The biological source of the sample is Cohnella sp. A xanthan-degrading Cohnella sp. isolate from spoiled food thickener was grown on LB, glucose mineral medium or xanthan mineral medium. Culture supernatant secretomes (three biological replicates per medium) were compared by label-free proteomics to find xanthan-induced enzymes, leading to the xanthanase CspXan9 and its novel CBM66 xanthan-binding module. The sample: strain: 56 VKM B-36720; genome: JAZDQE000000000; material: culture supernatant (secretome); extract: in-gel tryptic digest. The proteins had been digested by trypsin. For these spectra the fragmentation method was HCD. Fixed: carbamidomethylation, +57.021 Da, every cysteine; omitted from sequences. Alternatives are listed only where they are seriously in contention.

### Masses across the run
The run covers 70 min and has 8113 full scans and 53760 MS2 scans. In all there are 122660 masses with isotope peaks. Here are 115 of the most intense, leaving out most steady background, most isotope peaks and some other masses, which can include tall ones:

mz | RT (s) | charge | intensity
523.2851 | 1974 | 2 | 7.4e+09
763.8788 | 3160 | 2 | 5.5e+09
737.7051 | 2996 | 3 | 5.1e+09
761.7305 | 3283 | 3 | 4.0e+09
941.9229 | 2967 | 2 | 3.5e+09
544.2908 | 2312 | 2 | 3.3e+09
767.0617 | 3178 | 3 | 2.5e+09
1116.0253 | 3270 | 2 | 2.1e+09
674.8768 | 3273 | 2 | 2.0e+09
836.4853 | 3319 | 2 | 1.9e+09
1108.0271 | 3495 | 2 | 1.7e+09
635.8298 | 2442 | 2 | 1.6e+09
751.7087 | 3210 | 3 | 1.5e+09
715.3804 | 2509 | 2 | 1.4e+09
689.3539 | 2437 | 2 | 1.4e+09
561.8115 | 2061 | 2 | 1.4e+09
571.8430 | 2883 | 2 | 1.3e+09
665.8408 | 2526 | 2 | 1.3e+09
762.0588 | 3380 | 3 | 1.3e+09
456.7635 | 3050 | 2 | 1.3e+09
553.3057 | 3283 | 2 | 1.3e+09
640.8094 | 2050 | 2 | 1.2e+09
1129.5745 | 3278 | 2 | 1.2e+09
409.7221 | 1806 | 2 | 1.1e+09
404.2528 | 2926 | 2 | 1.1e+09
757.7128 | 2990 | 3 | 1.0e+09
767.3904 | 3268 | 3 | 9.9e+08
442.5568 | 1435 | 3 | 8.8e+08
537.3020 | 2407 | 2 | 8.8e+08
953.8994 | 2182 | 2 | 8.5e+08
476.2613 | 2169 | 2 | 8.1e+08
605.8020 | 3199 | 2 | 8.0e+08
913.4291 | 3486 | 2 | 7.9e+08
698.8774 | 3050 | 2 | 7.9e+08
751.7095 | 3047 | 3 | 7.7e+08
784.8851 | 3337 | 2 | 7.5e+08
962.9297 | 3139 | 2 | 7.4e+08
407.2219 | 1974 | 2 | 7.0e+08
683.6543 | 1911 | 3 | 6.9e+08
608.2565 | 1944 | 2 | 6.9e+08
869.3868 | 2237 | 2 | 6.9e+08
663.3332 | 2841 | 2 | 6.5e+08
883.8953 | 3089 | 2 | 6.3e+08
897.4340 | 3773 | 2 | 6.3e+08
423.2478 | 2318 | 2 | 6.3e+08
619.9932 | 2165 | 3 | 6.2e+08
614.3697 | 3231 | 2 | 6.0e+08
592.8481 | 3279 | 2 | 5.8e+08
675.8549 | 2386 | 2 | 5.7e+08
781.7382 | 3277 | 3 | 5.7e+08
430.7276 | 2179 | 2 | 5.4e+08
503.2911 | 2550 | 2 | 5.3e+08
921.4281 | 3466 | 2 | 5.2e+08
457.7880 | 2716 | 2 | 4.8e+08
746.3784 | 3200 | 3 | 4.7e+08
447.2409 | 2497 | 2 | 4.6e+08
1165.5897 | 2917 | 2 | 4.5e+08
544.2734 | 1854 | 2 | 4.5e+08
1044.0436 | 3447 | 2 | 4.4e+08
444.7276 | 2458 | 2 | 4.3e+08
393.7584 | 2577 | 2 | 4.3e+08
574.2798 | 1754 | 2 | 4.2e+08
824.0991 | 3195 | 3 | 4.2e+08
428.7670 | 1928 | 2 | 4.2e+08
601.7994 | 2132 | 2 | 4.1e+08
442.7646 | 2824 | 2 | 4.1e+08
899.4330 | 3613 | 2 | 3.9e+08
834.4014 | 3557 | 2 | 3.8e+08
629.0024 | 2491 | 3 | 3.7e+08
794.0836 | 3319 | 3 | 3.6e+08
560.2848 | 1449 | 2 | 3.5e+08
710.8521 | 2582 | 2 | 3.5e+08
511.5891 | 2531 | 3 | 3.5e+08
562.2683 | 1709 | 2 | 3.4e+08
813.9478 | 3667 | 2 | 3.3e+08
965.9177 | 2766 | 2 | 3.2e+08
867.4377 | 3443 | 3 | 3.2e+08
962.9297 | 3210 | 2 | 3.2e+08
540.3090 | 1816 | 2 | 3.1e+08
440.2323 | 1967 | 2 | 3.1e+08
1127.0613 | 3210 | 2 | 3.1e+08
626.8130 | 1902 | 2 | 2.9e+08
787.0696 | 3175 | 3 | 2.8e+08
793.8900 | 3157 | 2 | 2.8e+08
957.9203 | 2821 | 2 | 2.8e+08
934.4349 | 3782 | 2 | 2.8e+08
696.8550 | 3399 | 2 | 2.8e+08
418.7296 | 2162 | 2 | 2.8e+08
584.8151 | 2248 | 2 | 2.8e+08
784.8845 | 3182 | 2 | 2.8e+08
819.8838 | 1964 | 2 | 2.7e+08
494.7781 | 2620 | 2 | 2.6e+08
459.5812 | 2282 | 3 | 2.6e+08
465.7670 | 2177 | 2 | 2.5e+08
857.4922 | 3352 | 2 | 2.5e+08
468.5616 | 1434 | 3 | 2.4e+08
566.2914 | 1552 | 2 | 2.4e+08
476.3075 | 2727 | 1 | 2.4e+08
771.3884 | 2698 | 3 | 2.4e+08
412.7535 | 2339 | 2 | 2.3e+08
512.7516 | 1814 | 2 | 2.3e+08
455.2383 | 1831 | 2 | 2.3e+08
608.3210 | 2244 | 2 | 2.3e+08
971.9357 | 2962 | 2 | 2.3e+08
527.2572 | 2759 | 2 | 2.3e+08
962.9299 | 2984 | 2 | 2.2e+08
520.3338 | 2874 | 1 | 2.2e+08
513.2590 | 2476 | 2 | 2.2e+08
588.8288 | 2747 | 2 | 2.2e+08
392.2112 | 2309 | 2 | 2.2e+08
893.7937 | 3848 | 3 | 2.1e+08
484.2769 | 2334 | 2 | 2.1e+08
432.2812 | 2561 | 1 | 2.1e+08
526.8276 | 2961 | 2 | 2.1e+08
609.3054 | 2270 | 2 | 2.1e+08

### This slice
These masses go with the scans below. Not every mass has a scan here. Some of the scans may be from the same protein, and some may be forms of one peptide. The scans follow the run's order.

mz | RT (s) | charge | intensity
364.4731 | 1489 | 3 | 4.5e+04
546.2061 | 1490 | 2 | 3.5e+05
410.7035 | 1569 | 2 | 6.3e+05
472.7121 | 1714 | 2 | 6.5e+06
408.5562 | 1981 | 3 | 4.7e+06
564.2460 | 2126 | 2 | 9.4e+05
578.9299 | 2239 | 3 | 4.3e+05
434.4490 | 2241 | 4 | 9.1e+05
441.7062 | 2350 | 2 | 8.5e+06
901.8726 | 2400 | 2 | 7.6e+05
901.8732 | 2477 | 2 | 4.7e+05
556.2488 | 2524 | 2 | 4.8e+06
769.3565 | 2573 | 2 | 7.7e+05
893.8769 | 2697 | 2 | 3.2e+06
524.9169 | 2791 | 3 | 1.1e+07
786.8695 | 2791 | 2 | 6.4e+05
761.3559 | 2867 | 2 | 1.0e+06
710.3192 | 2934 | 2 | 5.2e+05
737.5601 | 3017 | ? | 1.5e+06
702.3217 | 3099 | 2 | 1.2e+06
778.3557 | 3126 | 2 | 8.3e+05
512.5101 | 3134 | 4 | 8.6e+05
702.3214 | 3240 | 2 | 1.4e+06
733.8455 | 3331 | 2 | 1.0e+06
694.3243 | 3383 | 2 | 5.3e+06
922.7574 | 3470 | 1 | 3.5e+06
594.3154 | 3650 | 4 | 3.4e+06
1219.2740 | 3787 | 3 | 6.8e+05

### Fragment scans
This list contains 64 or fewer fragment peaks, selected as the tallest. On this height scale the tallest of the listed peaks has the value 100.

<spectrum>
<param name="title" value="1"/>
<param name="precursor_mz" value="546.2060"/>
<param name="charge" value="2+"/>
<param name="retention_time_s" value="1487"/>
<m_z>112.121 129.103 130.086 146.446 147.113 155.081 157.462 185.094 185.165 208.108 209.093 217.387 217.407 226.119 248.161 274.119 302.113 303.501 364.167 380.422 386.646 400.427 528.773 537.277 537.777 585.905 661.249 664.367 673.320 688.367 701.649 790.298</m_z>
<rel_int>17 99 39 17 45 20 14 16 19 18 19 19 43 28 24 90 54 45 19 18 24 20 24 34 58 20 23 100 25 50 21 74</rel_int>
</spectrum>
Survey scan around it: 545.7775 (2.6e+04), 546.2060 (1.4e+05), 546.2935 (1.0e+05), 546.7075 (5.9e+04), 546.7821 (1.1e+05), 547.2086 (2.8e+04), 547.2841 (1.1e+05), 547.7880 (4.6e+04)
Fragment matches:
147.113  y1
364.167  y3
661.249  y5
790.298  y6
302.113  b2
129.103  y1-H2O
130.086  y1-NH3
386.646  y6-H2O++
274.119  a2
Putative peptide: DWECHCGK
Match probability: 0.95
Alternative assignments: none in contention

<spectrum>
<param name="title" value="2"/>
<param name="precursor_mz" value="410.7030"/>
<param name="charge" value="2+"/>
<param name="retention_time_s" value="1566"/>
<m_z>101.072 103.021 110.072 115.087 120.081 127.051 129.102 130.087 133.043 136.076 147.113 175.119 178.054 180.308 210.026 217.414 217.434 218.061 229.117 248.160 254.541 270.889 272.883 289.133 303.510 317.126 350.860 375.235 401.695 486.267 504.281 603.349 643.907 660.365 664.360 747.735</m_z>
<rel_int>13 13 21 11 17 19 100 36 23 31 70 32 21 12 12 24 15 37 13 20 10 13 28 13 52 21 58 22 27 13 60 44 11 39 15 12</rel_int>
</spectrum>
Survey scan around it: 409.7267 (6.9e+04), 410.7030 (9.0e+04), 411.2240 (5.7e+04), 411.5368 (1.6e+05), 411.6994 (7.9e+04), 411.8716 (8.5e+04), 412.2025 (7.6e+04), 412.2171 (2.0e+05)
Fragment matches:
175.119  y1
375.235  y3
504.281  y4
603.349  y5
660.365  y6
218.061  b2
317.126  b3
486.267  y4-H2O
133.043  a1
289.133  a3
401.695  parent-H2O++
Putative peptide: CGVEVTR
Match probability: 0.99
Alternative assignments: none in contention

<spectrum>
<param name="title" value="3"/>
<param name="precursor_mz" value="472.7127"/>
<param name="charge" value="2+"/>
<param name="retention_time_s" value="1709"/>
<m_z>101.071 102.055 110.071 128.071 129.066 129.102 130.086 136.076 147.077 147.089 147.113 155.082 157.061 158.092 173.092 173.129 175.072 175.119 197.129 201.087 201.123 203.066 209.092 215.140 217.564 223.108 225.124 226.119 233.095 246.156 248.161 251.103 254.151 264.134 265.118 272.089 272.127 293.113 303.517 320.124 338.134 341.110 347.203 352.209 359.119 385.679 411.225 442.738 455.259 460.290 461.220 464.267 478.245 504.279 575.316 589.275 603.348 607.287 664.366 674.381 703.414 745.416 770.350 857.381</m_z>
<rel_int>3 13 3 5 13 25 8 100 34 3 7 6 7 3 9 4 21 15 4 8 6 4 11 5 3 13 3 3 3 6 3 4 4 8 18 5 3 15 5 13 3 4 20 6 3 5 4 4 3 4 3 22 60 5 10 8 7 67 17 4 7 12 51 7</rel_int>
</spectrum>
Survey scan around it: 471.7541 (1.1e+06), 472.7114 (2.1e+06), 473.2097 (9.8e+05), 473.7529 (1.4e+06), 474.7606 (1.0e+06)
Fragment matches:
175.119  y1
246.156  y2
347.203  y3
478.245  y4
607.287  y5
770.350  y6
385.679  y6++
857.381  y7
175.072  b2
338.134  b3
158.092  y1-NH3
461.220  y4-NH3
589.275  y5-H2O
157.061  b2-H2O
320.124  b3-H2O
147.077  a2
155.082  TA-H2O internal
173.092  TA internal
223.108  SY-CO internal
233.095  MT internal
251.103  SY internal
265.118  YE-CO internal
293.113  YE internal
102.055  immonium E
136.076  immonium Y
Putative peptide: SSYEMTAR
Match probability: 0.99
Alternative assignments: none in contention

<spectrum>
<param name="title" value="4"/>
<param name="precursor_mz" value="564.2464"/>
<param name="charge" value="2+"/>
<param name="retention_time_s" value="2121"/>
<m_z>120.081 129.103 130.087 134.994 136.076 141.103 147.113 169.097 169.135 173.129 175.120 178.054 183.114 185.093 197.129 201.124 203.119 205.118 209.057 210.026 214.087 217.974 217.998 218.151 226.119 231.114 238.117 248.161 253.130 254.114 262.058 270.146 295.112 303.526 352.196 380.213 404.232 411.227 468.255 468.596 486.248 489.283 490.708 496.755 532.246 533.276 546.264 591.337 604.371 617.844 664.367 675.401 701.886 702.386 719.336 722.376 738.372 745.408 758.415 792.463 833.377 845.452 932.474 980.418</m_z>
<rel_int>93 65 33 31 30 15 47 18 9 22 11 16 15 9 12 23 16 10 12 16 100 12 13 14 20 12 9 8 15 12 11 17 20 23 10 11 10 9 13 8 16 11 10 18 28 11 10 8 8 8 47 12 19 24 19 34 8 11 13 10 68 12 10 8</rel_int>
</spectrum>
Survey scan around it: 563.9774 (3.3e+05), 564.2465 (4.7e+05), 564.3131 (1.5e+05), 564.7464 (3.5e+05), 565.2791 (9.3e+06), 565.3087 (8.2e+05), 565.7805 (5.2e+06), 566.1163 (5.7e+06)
Fragment matches: nothing assigned
Putative peptide: no peptide assigned

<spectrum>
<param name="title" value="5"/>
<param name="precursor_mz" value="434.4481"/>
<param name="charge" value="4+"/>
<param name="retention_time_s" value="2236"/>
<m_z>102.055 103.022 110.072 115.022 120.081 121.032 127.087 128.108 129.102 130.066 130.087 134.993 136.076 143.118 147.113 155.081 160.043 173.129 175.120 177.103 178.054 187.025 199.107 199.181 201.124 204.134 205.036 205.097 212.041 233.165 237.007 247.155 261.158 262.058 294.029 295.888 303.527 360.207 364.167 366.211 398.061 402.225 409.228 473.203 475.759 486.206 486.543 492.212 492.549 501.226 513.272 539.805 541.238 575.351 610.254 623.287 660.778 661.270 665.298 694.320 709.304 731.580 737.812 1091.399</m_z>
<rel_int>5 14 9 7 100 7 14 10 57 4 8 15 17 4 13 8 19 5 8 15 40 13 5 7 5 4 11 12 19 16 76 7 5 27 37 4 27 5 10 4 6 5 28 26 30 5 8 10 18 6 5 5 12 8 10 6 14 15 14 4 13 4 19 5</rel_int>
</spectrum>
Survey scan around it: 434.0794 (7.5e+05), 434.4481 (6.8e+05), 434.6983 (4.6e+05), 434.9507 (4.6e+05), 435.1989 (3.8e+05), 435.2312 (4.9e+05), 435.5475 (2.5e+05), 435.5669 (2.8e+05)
Fragment matches:
147.113  y1
204.134  y2
364.167  y3
501.226  y4
1091.399  y8
610.254  y9++
660.778  y10++
709.304  y11++
473.203  y11+++
737.812  y12++
492.212  y12+++
541.238  y13+++
261.158  b2
129.102  y1-H2O
130.087  y1-NH3
233.165  a2
102.055  immonium E
110.072  immonium H
120.081  immonium F
492.549  y12+++ iso1
Putative peptide: IFGPTKDWECHCGK
Match probability: 0.99
Alternative assignments: none in contention

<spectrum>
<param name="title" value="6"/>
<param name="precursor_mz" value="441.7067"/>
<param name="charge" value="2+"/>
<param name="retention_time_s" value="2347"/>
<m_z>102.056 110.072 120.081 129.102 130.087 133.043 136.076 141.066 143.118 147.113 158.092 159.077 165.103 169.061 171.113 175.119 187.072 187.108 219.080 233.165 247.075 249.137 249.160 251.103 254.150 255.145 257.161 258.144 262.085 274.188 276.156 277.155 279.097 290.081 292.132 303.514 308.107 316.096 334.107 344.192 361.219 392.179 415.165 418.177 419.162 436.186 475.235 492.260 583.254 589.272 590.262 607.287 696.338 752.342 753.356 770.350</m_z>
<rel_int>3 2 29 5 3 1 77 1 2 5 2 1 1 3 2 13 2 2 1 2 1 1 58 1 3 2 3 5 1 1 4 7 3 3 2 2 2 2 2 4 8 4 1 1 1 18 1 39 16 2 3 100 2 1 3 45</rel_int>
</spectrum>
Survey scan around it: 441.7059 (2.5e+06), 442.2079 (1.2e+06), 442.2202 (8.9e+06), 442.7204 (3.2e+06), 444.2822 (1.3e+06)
Fragment matches:
147.113  y1
276.156  y2
436.186  y3
583.254  y4
292.132  y4++
696.338  y5
753.356  y6
187.072  b2
129.102  y1-H2O
130.087  y1-NH3
258.144  y2-H2O
418.177  y3-H2O
419.162  y3-NH3
169.061  b2-H2O
102.056  a1
159.077  a2
120.081  immonium F
133.043  immonium C(cam)
Putative peptide: EGLFCEK
Match probability: 0.99
Alternative assignments: none in contention
Looks chimeric with: LYDMSVR (2+), giving y1 175.119, y2 274.188, b2 277.155, y3 361.219, b3 392.179, y4 492.260, y5 607.287, y6 770.350

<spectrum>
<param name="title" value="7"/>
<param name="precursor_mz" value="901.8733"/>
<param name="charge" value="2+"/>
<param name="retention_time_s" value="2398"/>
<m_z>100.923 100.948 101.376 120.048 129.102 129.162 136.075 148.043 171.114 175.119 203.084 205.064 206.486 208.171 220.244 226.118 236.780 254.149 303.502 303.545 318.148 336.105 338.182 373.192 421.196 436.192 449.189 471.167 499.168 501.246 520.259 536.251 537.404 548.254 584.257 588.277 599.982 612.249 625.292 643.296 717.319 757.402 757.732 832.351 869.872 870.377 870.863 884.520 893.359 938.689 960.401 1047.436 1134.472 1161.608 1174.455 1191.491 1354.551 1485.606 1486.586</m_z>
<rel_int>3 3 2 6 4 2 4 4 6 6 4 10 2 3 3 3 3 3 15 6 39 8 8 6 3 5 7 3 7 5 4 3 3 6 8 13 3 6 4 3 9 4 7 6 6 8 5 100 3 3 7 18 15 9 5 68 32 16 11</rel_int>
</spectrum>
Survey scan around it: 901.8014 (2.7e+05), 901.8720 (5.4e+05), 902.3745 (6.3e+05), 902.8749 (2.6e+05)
Fragment matches:
175.119  y1
338.182  y2
501.246  y3
588.277  y4
717.319  y5
832.351  y6
960.401  y7
1047.436  y8
1134.472  y9
1191.491  y10
1354.551  y11
1485.606  y12
171.114  b2
318.148  b3
449.189  b4
612.249  b5
1174.455  y10-NH3
254.149  b3-CH4SO
548.254  b5-CH4SO
421.196  a4
584.257  a5
869.872  parent-CH4SO++
893.359  parent-NH3++
205.064  GM[Oxidation] internal
336.105  GM[Oxidation]M internal
499.168  GM[Oxidation]MY internal
136.075  immonium Y
870.377  parent-CH4SO++ iso1
Putative peptide: IGM[Oxidation]MYGSSQDESYYR
Match probability: 0.99
Alternative assignments: none in contention

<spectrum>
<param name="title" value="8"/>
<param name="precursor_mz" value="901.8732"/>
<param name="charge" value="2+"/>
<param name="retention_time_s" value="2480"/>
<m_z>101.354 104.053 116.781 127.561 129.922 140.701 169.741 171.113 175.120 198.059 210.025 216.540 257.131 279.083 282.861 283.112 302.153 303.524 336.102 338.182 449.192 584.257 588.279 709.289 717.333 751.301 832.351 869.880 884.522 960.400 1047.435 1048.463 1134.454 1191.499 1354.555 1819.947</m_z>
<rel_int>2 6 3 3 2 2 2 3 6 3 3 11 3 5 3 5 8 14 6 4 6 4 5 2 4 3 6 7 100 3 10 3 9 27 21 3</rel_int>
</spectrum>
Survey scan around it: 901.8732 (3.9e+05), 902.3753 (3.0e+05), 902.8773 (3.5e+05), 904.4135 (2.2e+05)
The same precursor as scan 7. A modification may sit on another residue here, which would move the fragments between the two sites. Shared peaks include scan 7's y4, y5, y6, y7, y8, y9, y10 and y11.
Fragment matches:
175.120  y1
338.182  y2
588.279  y4
717.333  y5
832.351  y6
960.400  y7
1047.435  y8
1134.454  y9
1191.499  y10
1354.555  y11
751.301  y12++
171.113  b2
302.153  b3
449.192  b4
869.880  parent-CH4SO++
104.053  immonium M
Putative peptide: IGMM[Oxidation]YGSSQDESYYR
Match probability: 0.99
Alternative assignments: none in contention

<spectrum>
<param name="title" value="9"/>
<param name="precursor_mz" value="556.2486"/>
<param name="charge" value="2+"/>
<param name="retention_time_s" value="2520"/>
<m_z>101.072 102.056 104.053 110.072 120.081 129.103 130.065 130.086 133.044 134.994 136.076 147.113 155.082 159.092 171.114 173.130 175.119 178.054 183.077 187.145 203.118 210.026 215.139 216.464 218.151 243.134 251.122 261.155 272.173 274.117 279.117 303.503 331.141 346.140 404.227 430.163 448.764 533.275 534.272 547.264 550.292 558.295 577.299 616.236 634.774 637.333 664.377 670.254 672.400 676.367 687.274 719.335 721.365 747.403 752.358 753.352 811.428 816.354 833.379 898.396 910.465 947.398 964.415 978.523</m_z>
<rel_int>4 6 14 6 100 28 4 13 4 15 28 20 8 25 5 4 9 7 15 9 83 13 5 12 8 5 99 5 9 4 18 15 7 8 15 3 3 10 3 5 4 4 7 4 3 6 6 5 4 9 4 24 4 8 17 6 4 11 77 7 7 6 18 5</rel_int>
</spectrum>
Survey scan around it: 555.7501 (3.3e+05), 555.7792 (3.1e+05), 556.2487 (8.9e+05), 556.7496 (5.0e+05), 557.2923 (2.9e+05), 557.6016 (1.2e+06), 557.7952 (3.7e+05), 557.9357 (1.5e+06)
Fragment matches: nothing assigned
Putative peptide: none found

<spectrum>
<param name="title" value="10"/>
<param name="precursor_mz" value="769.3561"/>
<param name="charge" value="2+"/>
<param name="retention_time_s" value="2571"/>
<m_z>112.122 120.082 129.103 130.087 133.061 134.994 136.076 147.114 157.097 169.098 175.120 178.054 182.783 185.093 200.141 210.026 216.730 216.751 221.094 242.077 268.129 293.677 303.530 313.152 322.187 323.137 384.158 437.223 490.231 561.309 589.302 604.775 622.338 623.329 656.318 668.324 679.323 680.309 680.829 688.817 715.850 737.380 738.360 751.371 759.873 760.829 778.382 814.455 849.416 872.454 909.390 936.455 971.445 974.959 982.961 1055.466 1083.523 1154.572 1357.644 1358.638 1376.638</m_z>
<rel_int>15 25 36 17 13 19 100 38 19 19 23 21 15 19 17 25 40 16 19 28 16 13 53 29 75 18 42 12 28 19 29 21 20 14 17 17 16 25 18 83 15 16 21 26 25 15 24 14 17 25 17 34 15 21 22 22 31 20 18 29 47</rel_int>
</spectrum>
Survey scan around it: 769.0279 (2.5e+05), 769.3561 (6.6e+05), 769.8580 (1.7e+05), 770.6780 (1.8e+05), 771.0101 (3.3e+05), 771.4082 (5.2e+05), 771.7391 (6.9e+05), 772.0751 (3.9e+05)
Fragment matches:
147.114  y1
778.382  y8
849.416  y9
936.455  y10
1083.523  y11
221.094  b2
384.158  b3
129.103  y1-H2O
130.087  y1-NH3
872.454  y10-CH4SO
120.082  immonium F
136.076  immonium Y
Putative peptide: YGYAFSAGM[Oxidation]GAEAVK
Match probability: 0.99
Alternative assignments: none in contention

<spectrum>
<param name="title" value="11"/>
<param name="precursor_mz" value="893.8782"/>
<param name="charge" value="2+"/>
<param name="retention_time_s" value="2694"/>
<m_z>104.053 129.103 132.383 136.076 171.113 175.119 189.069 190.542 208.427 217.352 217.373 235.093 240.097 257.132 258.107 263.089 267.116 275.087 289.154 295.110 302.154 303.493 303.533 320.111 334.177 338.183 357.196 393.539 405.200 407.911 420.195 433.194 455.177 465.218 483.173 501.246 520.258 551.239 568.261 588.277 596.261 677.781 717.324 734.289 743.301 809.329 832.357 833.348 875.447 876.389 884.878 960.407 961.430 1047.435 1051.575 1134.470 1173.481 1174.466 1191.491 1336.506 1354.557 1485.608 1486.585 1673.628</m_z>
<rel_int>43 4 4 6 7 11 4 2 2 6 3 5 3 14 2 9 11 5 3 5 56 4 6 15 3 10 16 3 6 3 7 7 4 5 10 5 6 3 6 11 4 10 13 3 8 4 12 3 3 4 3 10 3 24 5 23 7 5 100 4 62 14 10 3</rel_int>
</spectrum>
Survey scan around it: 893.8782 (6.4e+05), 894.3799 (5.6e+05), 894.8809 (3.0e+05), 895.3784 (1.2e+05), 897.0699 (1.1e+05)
Relative to scan 8, the neutral mass is about 15.99 Da lighter. Shared peaks include scan 8's y2, y4, y5, y7, y8, y9, y10 and y11. Shifted by that mass, divided by the ion's charge: that scan's b4 to 433.194, y12++ to 743.301.
Fragment matches:
175.119  y1
338.183  y2
501.246  y3
588.277  y4
717.324  y5
960.407  y7
1047.435  y8
1134.470  y9
1191.491  y10
1354.557  y11
677.781  y11++
1485.608  y12
743.301  y12++
171.113  b2
302.154  b3
433.194  b4
596.261  b5
1173.481  y10-H2O
1174.466  y10-NH3
809.329  b8-H2O
405.200  a4
568.261  a5
884.878  parent-H2O++
189.069  GM internal
235.093  MM-CO internal
263.089  MM internal
267.116  MY-CO internal
295.110  MY internal
320.111  GMM internal
483.173  GMMY internal
104.053  immonium M
136.076  immonium Y
Putative peptide: IGMMYGSSQDESYYR
Match probability: 0.99
Alternative assignments: none in contention

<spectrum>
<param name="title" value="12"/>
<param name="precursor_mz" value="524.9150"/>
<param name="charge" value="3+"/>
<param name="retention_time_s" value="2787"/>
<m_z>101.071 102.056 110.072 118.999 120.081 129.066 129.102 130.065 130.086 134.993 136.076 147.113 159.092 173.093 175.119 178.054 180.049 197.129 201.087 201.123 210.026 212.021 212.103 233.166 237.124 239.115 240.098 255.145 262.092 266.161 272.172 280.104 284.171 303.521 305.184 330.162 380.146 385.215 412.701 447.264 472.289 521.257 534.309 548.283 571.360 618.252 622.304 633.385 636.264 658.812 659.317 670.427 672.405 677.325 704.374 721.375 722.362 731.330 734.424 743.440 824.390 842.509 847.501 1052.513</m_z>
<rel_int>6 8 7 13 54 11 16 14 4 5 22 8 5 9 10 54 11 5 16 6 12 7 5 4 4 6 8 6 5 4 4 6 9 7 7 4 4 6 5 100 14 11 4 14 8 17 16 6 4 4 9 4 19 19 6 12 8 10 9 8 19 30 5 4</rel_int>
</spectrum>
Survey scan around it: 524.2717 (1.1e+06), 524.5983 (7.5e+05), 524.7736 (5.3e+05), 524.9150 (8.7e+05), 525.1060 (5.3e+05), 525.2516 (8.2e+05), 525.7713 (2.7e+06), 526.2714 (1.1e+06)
Fragment matches:
147.113  y1
284.171  y2
385.215  y3
548.283  y4
677.325  y5
824.390  y6
412.701  y6++
1052.513  y8
658.812  y10++
636.264  b5
129.102  y1-H2O
130.086  y1-NH3
266.161  y2-H2O
659.317  y5-H2O
330.162  y5-H2O++
239.115  b2-H2O
240.098  b2-NH3
618.252  b5-H2O
731.330  b6-H2O
101.071  a1
380.146  YTD internal
102.056  immonium E
110.072  immonium H
120.081  immonium F
136.076  immonium Y
Putative peptide: QQYTDLFEYTHK
Match probability: 0.99
Alternative assignments: none in contention

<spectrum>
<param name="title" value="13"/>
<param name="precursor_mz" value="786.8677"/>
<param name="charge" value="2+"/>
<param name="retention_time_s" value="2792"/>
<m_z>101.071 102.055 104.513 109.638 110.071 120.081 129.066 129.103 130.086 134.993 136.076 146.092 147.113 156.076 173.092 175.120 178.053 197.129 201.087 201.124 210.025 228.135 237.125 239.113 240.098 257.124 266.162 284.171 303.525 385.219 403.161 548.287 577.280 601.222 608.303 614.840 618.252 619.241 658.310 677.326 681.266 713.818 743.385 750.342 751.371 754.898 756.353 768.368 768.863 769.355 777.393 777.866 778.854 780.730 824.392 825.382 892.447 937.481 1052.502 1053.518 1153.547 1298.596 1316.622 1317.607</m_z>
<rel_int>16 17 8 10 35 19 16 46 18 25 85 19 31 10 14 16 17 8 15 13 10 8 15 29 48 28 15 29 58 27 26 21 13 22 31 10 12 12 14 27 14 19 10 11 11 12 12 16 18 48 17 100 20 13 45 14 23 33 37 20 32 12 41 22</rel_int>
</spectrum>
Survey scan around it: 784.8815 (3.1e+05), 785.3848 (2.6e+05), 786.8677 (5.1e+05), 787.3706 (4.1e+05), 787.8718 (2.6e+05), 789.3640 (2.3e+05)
Same neutral mass as scan 12, at another charge and at about the same time. Recurring here: that scan's y1, y2, y3, y4, y5, y6 and y8.
Fragment matches:
147.113  y1
284.171  y2
385.219  y3
548.287  y4
677.326  y5
824.392  y6
937.481  y7
1052.502  y8
1153.547  y9
577.280  y9++
1316.622  y10
257.124  b2
713.818  b11++
129.103  y1-H2O
130.086  y1-NH3
266.162  y2-H2O
1298.596  y10-H2O
239.113  b2-H2O
240.098  b2-NH3
403.161  b3-NH3
618.252  b5-H2O
619.241  b5-NH3
101.071  a1
777.866  parent-H2O++
102.055  immonium E
110.071  immonium H
120.081  immonium F
136.076  immonium Y
Putative peptide: QQYTDLFEYTHK
Match probability: 0.99
Alternative assignments: none in contention

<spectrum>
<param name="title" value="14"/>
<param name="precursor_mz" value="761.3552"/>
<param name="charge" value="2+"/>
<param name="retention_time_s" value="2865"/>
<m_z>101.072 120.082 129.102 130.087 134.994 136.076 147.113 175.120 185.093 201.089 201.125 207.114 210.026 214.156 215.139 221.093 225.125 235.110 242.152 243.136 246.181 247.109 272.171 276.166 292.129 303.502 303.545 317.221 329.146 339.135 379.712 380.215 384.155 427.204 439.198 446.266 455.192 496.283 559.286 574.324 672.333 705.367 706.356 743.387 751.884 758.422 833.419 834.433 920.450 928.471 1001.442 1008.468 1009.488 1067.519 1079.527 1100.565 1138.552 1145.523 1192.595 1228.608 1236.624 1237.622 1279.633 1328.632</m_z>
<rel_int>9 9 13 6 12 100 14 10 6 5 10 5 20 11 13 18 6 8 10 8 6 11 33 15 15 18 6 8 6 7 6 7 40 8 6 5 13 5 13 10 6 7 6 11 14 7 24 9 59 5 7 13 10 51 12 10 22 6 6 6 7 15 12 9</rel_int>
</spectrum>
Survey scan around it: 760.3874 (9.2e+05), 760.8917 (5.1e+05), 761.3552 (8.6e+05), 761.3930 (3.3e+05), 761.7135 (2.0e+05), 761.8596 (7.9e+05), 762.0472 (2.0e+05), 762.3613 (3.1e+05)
Against scan 10, the neutral mass is about 16.00 Da lighter. Recurring here: that scan's b2, b3 and y1. Shifted by that mass: that scan's y9 to 833.419, y10 to 920.450, y11 to 1067.519.
Fragment matches:
147.113  y1
246.181  y2
317.221  y3
446.266  y4
574.324  y6
705.367  y7
833.419  y9
920.450  y10
1067.519  y11
1138.552  y12
221.093  b2
384.155  b3
455.192  b4
129.102  y1-H2O
130.087  y1-NH3
201.089  AE internal
207.114  YA-CO internal
235.110  YA internal
292.129  GYA internal
329.146  GAEA internal
439.198  GYAF internal
120.082  immonium F
136.076  immonium Y
Putative peptide: YGYAFSAGMGAEAVK
Match probability: 0.99
Alternative assignments: none in contention

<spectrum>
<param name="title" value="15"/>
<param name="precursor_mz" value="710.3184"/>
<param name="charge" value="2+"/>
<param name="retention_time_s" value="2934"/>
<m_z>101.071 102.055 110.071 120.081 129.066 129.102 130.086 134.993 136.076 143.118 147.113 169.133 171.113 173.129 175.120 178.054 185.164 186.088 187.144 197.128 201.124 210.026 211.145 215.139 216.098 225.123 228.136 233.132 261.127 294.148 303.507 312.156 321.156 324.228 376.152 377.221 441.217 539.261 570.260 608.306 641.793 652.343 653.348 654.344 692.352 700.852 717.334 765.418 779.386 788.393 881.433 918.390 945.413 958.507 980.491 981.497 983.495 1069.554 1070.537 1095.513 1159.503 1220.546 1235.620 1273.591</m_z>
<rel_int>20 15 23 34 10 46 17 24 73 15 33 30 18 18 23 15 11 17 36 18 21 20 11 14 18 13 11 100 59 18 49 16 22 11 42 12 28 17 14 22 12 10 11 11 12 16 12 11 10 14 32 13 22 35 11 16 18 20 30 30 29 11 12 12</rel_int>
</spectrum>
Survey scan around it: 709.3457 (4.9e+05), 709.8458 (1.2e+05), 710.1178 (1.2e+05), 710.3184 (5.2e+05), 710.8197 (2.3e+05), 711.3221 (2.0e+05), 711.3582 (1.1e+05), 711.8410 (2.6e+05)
Fragment matches:
147.113  y1
294.148  y2
441.217  y3
570.260  y4
717.334  y5
945.413  y7
1159.503  y9
261.127  b2
376.152  b3
129.102  y1-H2O
130.086  y1-NH3
377.221  y3-CH4SO
1095.513  y9-CH4SO
197.128  b2-CH4SO
312.156  b3-CH4SO
233.132  a2
102.055  immonium E
120.081  immonium F
Putative peptide: M[Oxidation]LDVNNFEFM[Oxidation]K
Match probability: 0.99
Alternative assignments: none in contention

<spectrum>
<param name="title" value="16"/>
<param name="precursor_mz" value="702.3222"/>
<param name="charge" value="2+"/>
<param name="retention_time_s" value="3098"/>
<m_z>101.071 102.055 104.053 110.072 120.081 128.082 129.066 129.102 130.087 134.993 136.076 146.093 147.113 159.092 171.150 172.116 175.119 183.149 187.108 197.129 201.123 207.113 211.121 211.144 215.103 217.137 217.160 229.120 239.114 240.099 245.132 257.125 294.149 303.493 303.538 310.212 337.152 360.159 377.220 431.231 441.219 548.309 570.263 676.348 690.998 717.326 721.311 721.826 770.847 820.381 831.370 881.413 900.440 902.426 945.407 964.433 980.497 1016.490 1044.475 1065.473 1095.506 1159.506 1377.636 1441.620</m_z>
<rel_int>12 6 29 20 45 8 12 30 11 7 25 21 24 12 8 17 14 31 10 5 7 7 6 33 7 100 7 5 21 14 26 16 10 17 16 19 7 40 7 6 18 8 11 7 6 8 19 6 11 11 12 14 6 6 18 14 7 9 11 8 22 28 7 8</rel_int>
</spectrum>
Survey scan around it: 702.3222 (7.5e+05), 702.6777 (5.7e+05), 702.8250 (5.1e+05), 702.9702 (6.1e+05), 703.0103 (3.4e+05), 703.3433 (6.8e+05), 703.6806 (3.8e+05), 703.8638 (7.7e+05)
Compared with scan 15, this peptide measures about 15.99 Da lighter. The peaks in common include that scan's y1, y2, y3, y4, y5, y7 and y9. Shifted by that mass: that scan's b2 to 245.132, b3 to 360.159.
Fragment matches:
147.113  y1
294.149  y2
441.219  y3
570.263  y4
717.326  y5
831.370  y6
945.407  y7
1044.475  y8
1159.506  y9
245.132  b2
360.159  b3
129.102  y1-H2O
130.087  y1-NH3
377.220  y3-CH4SO
881.413  y7-CH4SO
1095.506  y9-CH4SO
217.137  a2
102.055  immonium E
104.053  immonium M
120.081  immonium F
Putative peptide: MLDVNNFEFM[Oxidation]K
Match probability: 0.99
Alternative assignments: none in contention

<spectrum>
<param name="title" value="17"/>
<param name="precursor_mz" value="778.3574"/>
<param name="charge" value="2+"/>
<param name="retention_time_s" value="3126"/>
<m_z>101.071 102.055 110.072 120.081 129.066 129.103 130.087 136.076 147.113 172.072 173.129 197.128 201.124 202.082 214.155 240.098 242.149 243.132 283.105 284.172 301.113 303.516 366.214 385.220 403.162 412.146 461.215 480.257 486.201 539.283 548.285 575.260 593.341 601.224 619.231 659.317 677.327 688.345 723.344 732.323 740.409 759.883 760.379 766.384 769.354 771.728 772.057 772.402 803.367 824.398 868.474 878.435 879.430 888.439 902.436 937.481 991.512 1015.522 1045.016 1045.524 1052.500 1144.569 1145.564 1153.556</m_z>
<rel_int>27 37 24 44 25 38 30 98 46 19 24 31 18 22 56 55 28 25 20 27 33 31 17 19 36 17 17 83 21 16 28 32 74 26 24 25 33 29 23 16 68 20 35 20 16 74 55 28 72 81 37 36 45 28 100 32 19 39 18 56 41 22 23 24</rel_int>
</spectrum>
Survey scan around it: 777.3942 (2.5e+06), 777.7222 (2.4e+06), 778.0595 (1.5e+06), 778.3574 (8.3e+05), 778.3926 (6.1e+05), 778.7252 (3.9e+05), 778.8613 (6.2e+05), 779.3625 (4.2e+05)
Compared with scan 13, the neutral mass is about 17.02 Da lighter. Recurring here: scan 13's y2, y3, y4, y5, y6, y7, y8 and y9. Shifted by that mass: that scan's b2 to 240.098.
Fragment matches:
147.113  y1
284.172  y2
385.220  y3
548.285  y4
677.327  y5
824.398  y6
937.481  y7
1052.500  y8
1153.556  y9
240.098  b2
403.162  b3
619.231  b5
732.323  b6
129.103  y1-H2O
130.087  y1-NH3
659.317  y5-H2O
486.201  b4-H2O
601.224  b5-H2O
769.354  parent-H2O++
101.071  immonium Q
102.055  immonium E
110.072  immonium H
120.081  immonium F
136.076  immonium Y
Putative peptide: [Gln->pyro-Glu]-QQYTDLFEYTHK
Match probability: 0.99
Alternative assignments: none in contention

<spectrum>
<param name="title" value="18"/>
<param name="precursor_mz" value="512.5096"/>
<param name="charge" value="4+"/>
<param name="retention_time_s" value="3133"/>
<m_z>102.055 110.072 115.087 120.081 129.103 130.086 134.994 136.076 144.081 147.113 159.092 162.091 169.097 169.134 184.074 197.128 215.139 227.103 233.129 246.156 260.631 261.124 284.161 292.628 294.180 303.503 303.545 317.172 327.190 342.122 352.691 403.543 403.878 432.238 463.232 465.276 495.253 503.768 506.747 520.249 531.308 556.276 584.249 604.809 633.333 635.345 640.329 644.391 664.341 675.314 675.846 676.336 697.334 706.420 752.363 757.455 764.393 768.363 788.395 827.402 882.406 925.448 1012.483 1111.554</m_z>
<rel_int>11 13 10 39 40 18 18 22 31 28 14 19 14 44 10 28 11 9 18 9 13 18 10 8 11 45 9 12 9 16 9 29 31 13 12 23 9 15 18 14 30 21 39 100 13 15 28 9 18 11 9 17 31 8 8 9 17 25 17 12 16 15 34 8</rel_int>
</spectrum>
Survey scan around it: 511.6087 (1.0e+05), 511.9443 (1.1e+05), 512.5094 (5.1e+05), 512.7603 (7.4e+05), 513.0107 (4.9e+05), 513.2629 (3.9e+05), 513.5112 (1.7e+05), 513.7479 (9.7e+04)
Fragment matches:
147.113  y1
294.180  y2
675.314  y4
788.395  y5
925.448  y6
463.232  y6++
1012.483  y7
506.747  y7++
1111.554  y8
556.276  y8++
604.809  y9++
403.543  y9+++
640.329  y10++
675.846  y11++
342.122  b3
584.249  b5
292.628  b5++
697.334  b6
768.363  b7
129.103  y1-H2O
130.086  y1-NH3
520.249  b5-CH4SO
633.333  b6-CH4SO
169.097  AP internal
169.134  PV-CO internal
197.128  PV internal
284.161  PVS internal
102.055  immonium E
110.072  immonium H
120.081  immonium F
136.076  immonium Y
159.092  immonium W
403.878  y9+++ iso1
Putative peptide: M[Oxidation]GHIELAAPVSHIW[Dioxidation]YFK
Match probability: 0.80
Alternative assignments: MGH[Oxidation]IELAAPVSHIW[Dioxidation]YFK (prob. 0.05)

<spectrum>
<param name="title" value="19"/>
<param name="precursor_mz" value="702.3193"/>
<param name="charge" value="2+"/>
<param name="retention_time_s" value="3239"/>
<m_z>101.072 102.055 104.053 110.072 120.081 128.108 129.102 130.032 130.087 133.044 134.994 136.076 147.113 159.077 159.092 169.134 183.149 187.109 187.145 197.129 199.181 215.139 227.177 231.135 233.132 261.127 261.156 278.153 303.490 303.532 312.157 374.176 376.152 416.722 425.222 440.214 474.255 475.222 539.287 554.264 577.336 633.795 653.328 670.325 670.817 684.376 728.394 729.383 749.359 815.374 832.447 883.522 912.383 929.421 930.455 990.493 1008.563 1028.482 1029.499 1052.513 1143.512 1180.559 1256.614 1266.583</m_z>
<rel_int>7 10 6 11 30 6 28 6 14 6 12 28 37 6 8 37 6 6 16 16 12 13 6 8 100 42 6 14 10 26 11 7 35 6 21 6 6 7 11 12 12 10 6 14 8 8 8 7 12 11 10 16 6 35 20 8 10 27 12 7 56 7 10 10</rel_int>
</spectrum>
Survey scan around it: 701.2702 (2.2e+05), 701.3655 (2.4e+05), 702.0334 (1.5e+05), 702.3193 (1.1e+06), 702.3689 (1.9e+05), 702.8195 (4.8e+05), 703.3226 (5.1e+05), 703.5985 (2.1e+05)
Relative to scan 15, this peptide measures about 16.00 Da lighter. The peaks in common include scan 15's b2, b3 and y1. Shifted by that mass: that scan's y2 to 278.153, y3 to 425.222, y4 to 554.264, y7 to 929.421, y9 to 1143.512.
Fragment matches:
147.113  y1
278.153  y2
425.222  y3
554.264  y4
815.374  y6
929.421  y7
1028.482  y8
1143.512  y9
1256.614  y10
261.127  b2
376.152  b3
475.222  b4
129.102  y1-H2O
130.087  y1-NH3
912.383  y7-NH3
197.129  b2-CH4SO
312.157  b3-CH4SO
233.132  a2
670.325  parent-CH4SO++
102.055  immonium E
104.053  immonium M
120.081  immonium F
Putative peptide: M[Oxidation]LDVNNFEFMK
Match probability: 0.99
Alternative assignments: none in contention

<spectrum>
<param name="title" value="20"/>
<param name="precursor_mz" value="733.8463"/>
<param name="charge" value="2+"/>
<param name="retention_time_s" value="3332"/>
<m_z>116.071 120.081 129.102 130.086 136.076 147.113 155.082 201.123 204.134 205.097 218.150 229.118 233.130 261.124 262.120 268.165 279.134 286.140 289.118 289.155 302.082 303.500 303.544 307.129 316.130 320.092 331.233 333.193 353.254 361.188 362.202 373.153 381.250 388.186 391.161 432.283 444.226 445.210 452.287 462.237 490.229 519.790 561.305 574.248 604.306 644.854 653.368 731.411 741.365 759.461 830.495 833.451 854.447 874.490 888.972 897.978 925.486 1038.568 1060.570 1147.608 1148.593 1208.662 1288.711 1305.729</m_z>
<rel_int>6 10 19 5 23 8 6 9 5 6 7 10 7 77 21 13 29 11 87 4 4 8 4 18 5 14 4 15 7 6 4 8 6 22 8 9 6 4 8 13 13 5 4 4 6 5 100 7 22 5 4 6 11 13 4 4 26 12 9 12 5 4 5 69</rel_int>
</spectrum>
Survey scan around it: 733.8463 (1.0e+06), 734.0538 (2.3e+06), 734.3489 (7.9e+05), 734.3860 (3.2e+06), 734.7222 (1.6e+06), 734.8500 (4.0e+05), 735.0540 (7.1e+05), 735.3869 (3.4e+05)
Fragment matches:
147.113  y1
218.150  y2
331.233  y3
432.283  y4
759.461  y7
874.490  y8
1060.570  y9
1147.608  y10
320.092  b3
129.102  y1-H2O
130.086  y1-NH3
201.123  y2-NH3
302.082  b3-H2O
Putative peptide: DGM[Oxidation]SWDDVITLAK
Match probability: 0.90
Alternative assignments: none in contention

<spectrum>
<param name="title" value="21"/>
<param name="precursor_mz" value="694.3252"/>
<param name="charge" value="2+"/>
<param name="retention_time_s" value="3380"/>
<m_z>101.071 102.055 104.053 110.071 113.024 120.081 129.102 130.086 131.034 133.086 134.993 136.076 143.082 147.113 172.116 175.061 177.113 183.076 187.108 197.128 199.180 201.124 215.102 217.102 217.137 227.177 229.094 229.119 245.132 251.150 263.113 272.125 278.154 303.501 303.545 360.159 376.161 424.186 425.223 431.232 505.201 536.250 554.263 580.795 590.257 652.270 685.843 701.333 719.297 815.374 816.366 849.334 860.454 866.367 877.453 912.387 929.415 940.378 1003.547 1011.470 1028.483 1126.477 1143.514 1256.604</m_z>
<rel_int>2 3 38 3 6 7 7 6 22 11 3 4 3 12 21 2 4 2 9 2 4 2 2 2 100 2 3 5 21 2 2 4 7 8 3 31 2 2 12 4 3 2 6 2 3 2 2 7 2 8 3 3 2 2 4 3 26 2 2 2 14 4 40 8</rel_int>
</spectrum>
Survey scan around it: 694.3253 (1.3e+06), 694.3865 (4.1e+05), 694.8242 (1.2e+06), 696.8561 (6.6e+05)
Compared with scan 19, the neutral mass is about 15.99 Da lighter. Shared peaks include that scan's y2, y3, y4, y6, y7, y8, y9 and y10. Moved by the same mass: that scan's b2 to 245.132, b3 to 360.159.
Fragment matches:
147.113  y1
278.154  y2
425.223  y3
554.263  y4
701.333  y5
815.374  y6
929.415  y7
1028.483  y8
1143.514  y9
1256.604  y10
245.132  b2
360.159  b3
129.102  y1-H2O
130.086  y1-NH3
536.250  y4-H2O
912.387  y7-NH3
1011.470  y8-NH3
1126.477  y9-NH3
816.366  b7-H2O
217.137  a2
187.108  DV-CO internal
201.124  LD-CO internal
215.102  DV internal
229.094  NN internal
229.119  LD internal
376.161  NNF internal
424.186  FEF internal
505.201  NNFE internal
102.055  immonium E
104.053  immonium M
120.081  immonium F
Putative peptide: MLDVNNFEFMK
Match probability: 0.99
Alternative assignments: none in contention

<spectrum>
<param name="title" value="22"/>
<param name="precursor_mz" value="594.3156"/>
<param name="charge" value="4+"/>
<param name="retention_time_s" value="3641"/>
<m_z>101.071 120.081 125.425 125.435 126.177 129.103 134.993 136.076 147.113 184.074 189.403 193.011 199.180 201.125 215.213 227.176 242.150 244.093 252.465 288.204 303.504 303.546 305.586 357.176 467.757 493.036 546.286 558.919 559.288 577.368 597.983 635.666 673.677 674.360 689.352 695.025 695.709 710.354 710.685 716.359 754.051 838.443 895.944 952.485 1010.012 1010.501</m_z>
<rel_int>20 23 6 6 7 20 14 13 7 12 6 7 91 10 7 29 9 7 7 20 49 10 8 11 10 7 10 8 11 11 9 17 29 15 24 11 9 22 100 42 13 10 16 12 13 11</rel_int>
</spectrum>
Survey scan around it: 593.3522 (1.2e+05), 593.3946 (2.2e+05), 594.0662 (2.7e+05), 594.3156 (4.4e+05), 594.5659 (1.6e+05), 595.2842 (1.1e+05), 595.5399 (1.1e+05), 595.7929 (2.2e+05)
Fragment matches:
288.204  y2
546.286  y4
467.757  y7++
838.443  y13++
559.288  y13+++
895.944  y14++
952.485  y15++
1010.012  y16++
673.677  y16+++
716.359  y17+++
754.051  y18+++
227.176  b2
199.180  a2
357.176  LQD internal
101.071  immonium Q
Putative peptide: LLQDIDLDRELDM[Oxidation]LKEELR with an M+1 precursor
Match probability: 0.99
Alternative assignments: none in contention

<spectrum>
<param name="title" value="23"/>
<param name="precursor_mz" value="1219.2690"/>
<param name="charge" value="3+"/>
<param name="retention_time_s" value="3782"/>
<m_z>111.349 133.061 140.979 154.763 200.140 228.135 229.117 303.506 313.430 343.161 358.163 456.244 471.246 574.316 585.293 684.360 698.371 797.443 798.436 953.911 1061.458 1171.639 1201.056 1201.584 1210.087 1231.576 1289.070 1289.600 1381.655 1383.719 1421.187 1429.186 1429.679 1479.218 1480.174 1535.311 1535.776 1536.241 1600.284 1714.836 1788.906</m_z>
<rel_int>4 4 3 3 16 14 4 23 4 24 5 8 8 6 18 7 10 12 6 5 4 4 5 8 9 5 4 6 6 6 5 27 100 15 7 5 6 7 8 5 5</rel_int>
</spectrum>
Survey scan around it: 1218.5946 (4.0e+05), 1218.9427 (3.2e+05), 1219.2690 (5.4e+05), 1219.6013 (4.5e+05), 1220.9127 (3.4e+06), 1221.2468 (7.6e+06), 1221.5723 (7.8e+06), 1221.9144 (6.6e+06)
Fragment matches:
574.316  y5
1171.639  y10
1383.719  y12
1429.186  y24++
228.135  b2
343.161  b3
456.244  b4
585.293  b5
698.371  b6
797.443  b7
200.140  a2
358.163  DIE internal
471.246  IDIE internal
1429.679  y24++ iso1
Putative peptide: NIDIELVPAIDWTEQ[Deamidated]QFEQPDKQQNVDQLAK with an M+2 precursor
Match probability: 0.30
Alternative assignments: NIDIELVPAIDWTEQQ[Deamidated]FEQPDKQQNVDQLAK with an M+2 precursor (prob. 0.30); NIDIELVPAIDWTEQQFEQ[Deamidated]PDKQQNVDQLAK with an M+2 precursor (prob. 0.25)

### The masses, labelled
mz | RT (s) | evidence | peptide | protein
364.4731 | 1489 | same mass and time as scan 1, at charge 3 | DWECHCGK | rpoC
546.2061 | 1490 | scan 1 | DWECHCGK | rpoC
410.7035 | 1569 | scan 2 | CGVEVTR | rpoC
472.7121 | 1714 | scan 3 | SSYEMTAR | Extracellular solute-binding protein (A0ABT6TIH9)
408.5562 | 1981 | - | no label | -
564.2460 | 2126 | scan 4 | no label | -
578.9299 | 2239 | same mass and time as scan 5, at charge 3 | IFGPTKDWECHCGK | rpoC
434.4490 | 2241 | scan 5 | IFGPTKDWECHCGK | rpoC
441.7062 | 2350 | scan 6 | EGLFCEK | rpoC
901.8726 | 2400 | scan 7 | IGM[Oxidation]MYGSSQDESYYR | Extracellular solute-binding protein (A0ABT6TIH9)
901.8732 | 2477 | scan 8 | IGMM[Oxidation]YGSSQDESYYR | Extracellular solute-binding protein (A0ABT6TIH9)
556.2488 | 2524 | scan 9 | no label | -
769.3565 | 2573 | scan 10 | YGYAFSAGM[Oxidation]GAEAVK | rpoC
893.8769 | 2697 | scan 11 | IGMMYGSSQDESYYR | Extracellular solute-binding protein (A0ABT6TIH9)
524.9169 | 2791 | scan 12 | QQYTDLFEYTHK | Extracellular solute-binding protein (A0ABT6TIH9)
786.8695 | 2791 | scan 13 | QQYTDLFEYTHK | Extracellular solute-binding protein (A0ABT6TIH9)
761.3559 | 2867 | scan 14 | YGYAFSAGMGAEAVK | rpoC
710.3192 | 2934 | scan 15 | M[Oxidation]LDVNNFEFM[Oxidation]K | rpoC
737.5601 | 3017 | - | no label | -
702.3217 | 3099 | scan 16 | MLDVNNFEFM[Oxidation]K | rpoC
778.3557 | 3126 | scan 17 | [Gln->pyro-Glu]-QQYTDLFEYTHK | Extracellular solute-binding protein (A0ABT6TIH9)
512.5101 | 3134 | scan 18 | M[Oxidation]GHIELAAPVSHIW[Dioxidation]YFK (site uncertain) | rpoC
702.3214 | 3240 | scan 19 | M[Oxidation]LDVNNFEFMK | rpoC
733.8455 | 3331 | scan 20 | DGM[Oxidation]SWDDVITLAK | Extracellular solute-binding protein (A0ABT6TIH9)
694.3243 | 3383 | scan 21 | MLDVNNFEFMK | rpoC
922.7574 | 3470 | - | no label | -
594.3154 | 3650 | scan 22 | LLQDIDLDRELDM[Oxidation]LKEELR with an M+1 precursor | rpoC
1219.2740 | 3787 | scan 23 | NIDIELVPAIDWTEQ[Deamidated]QFEQPDKQQNVDQLAK with an M+2 precursor (uncertain) | Extracellular solute-binding protein (A0ABT6TIH9)

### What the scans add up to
- Scans 1, 2, 5, 6, 10, 14, 15, 16, 18, 19, 21 and 22: 8 peptides of DNA-directed RNA polymerase subunit beta' (rpoC, A0ABT6T964, Cohnella hashimotonis). These scans cover residues 1-11, 44-64, 78-84, 92-108, 162-176 and 178-196 of its 1205 residues.
- Scans 3, 7, 8, 11, 12, 13, 17, 20 and 23: 5 peptides of Extracellular solute-binding protein (KB449_16175, A0ABT6TIH9, Cohnella hashimotonis). These scans cover residues 45-102, 195-207 and 403-410 of its 516 residues.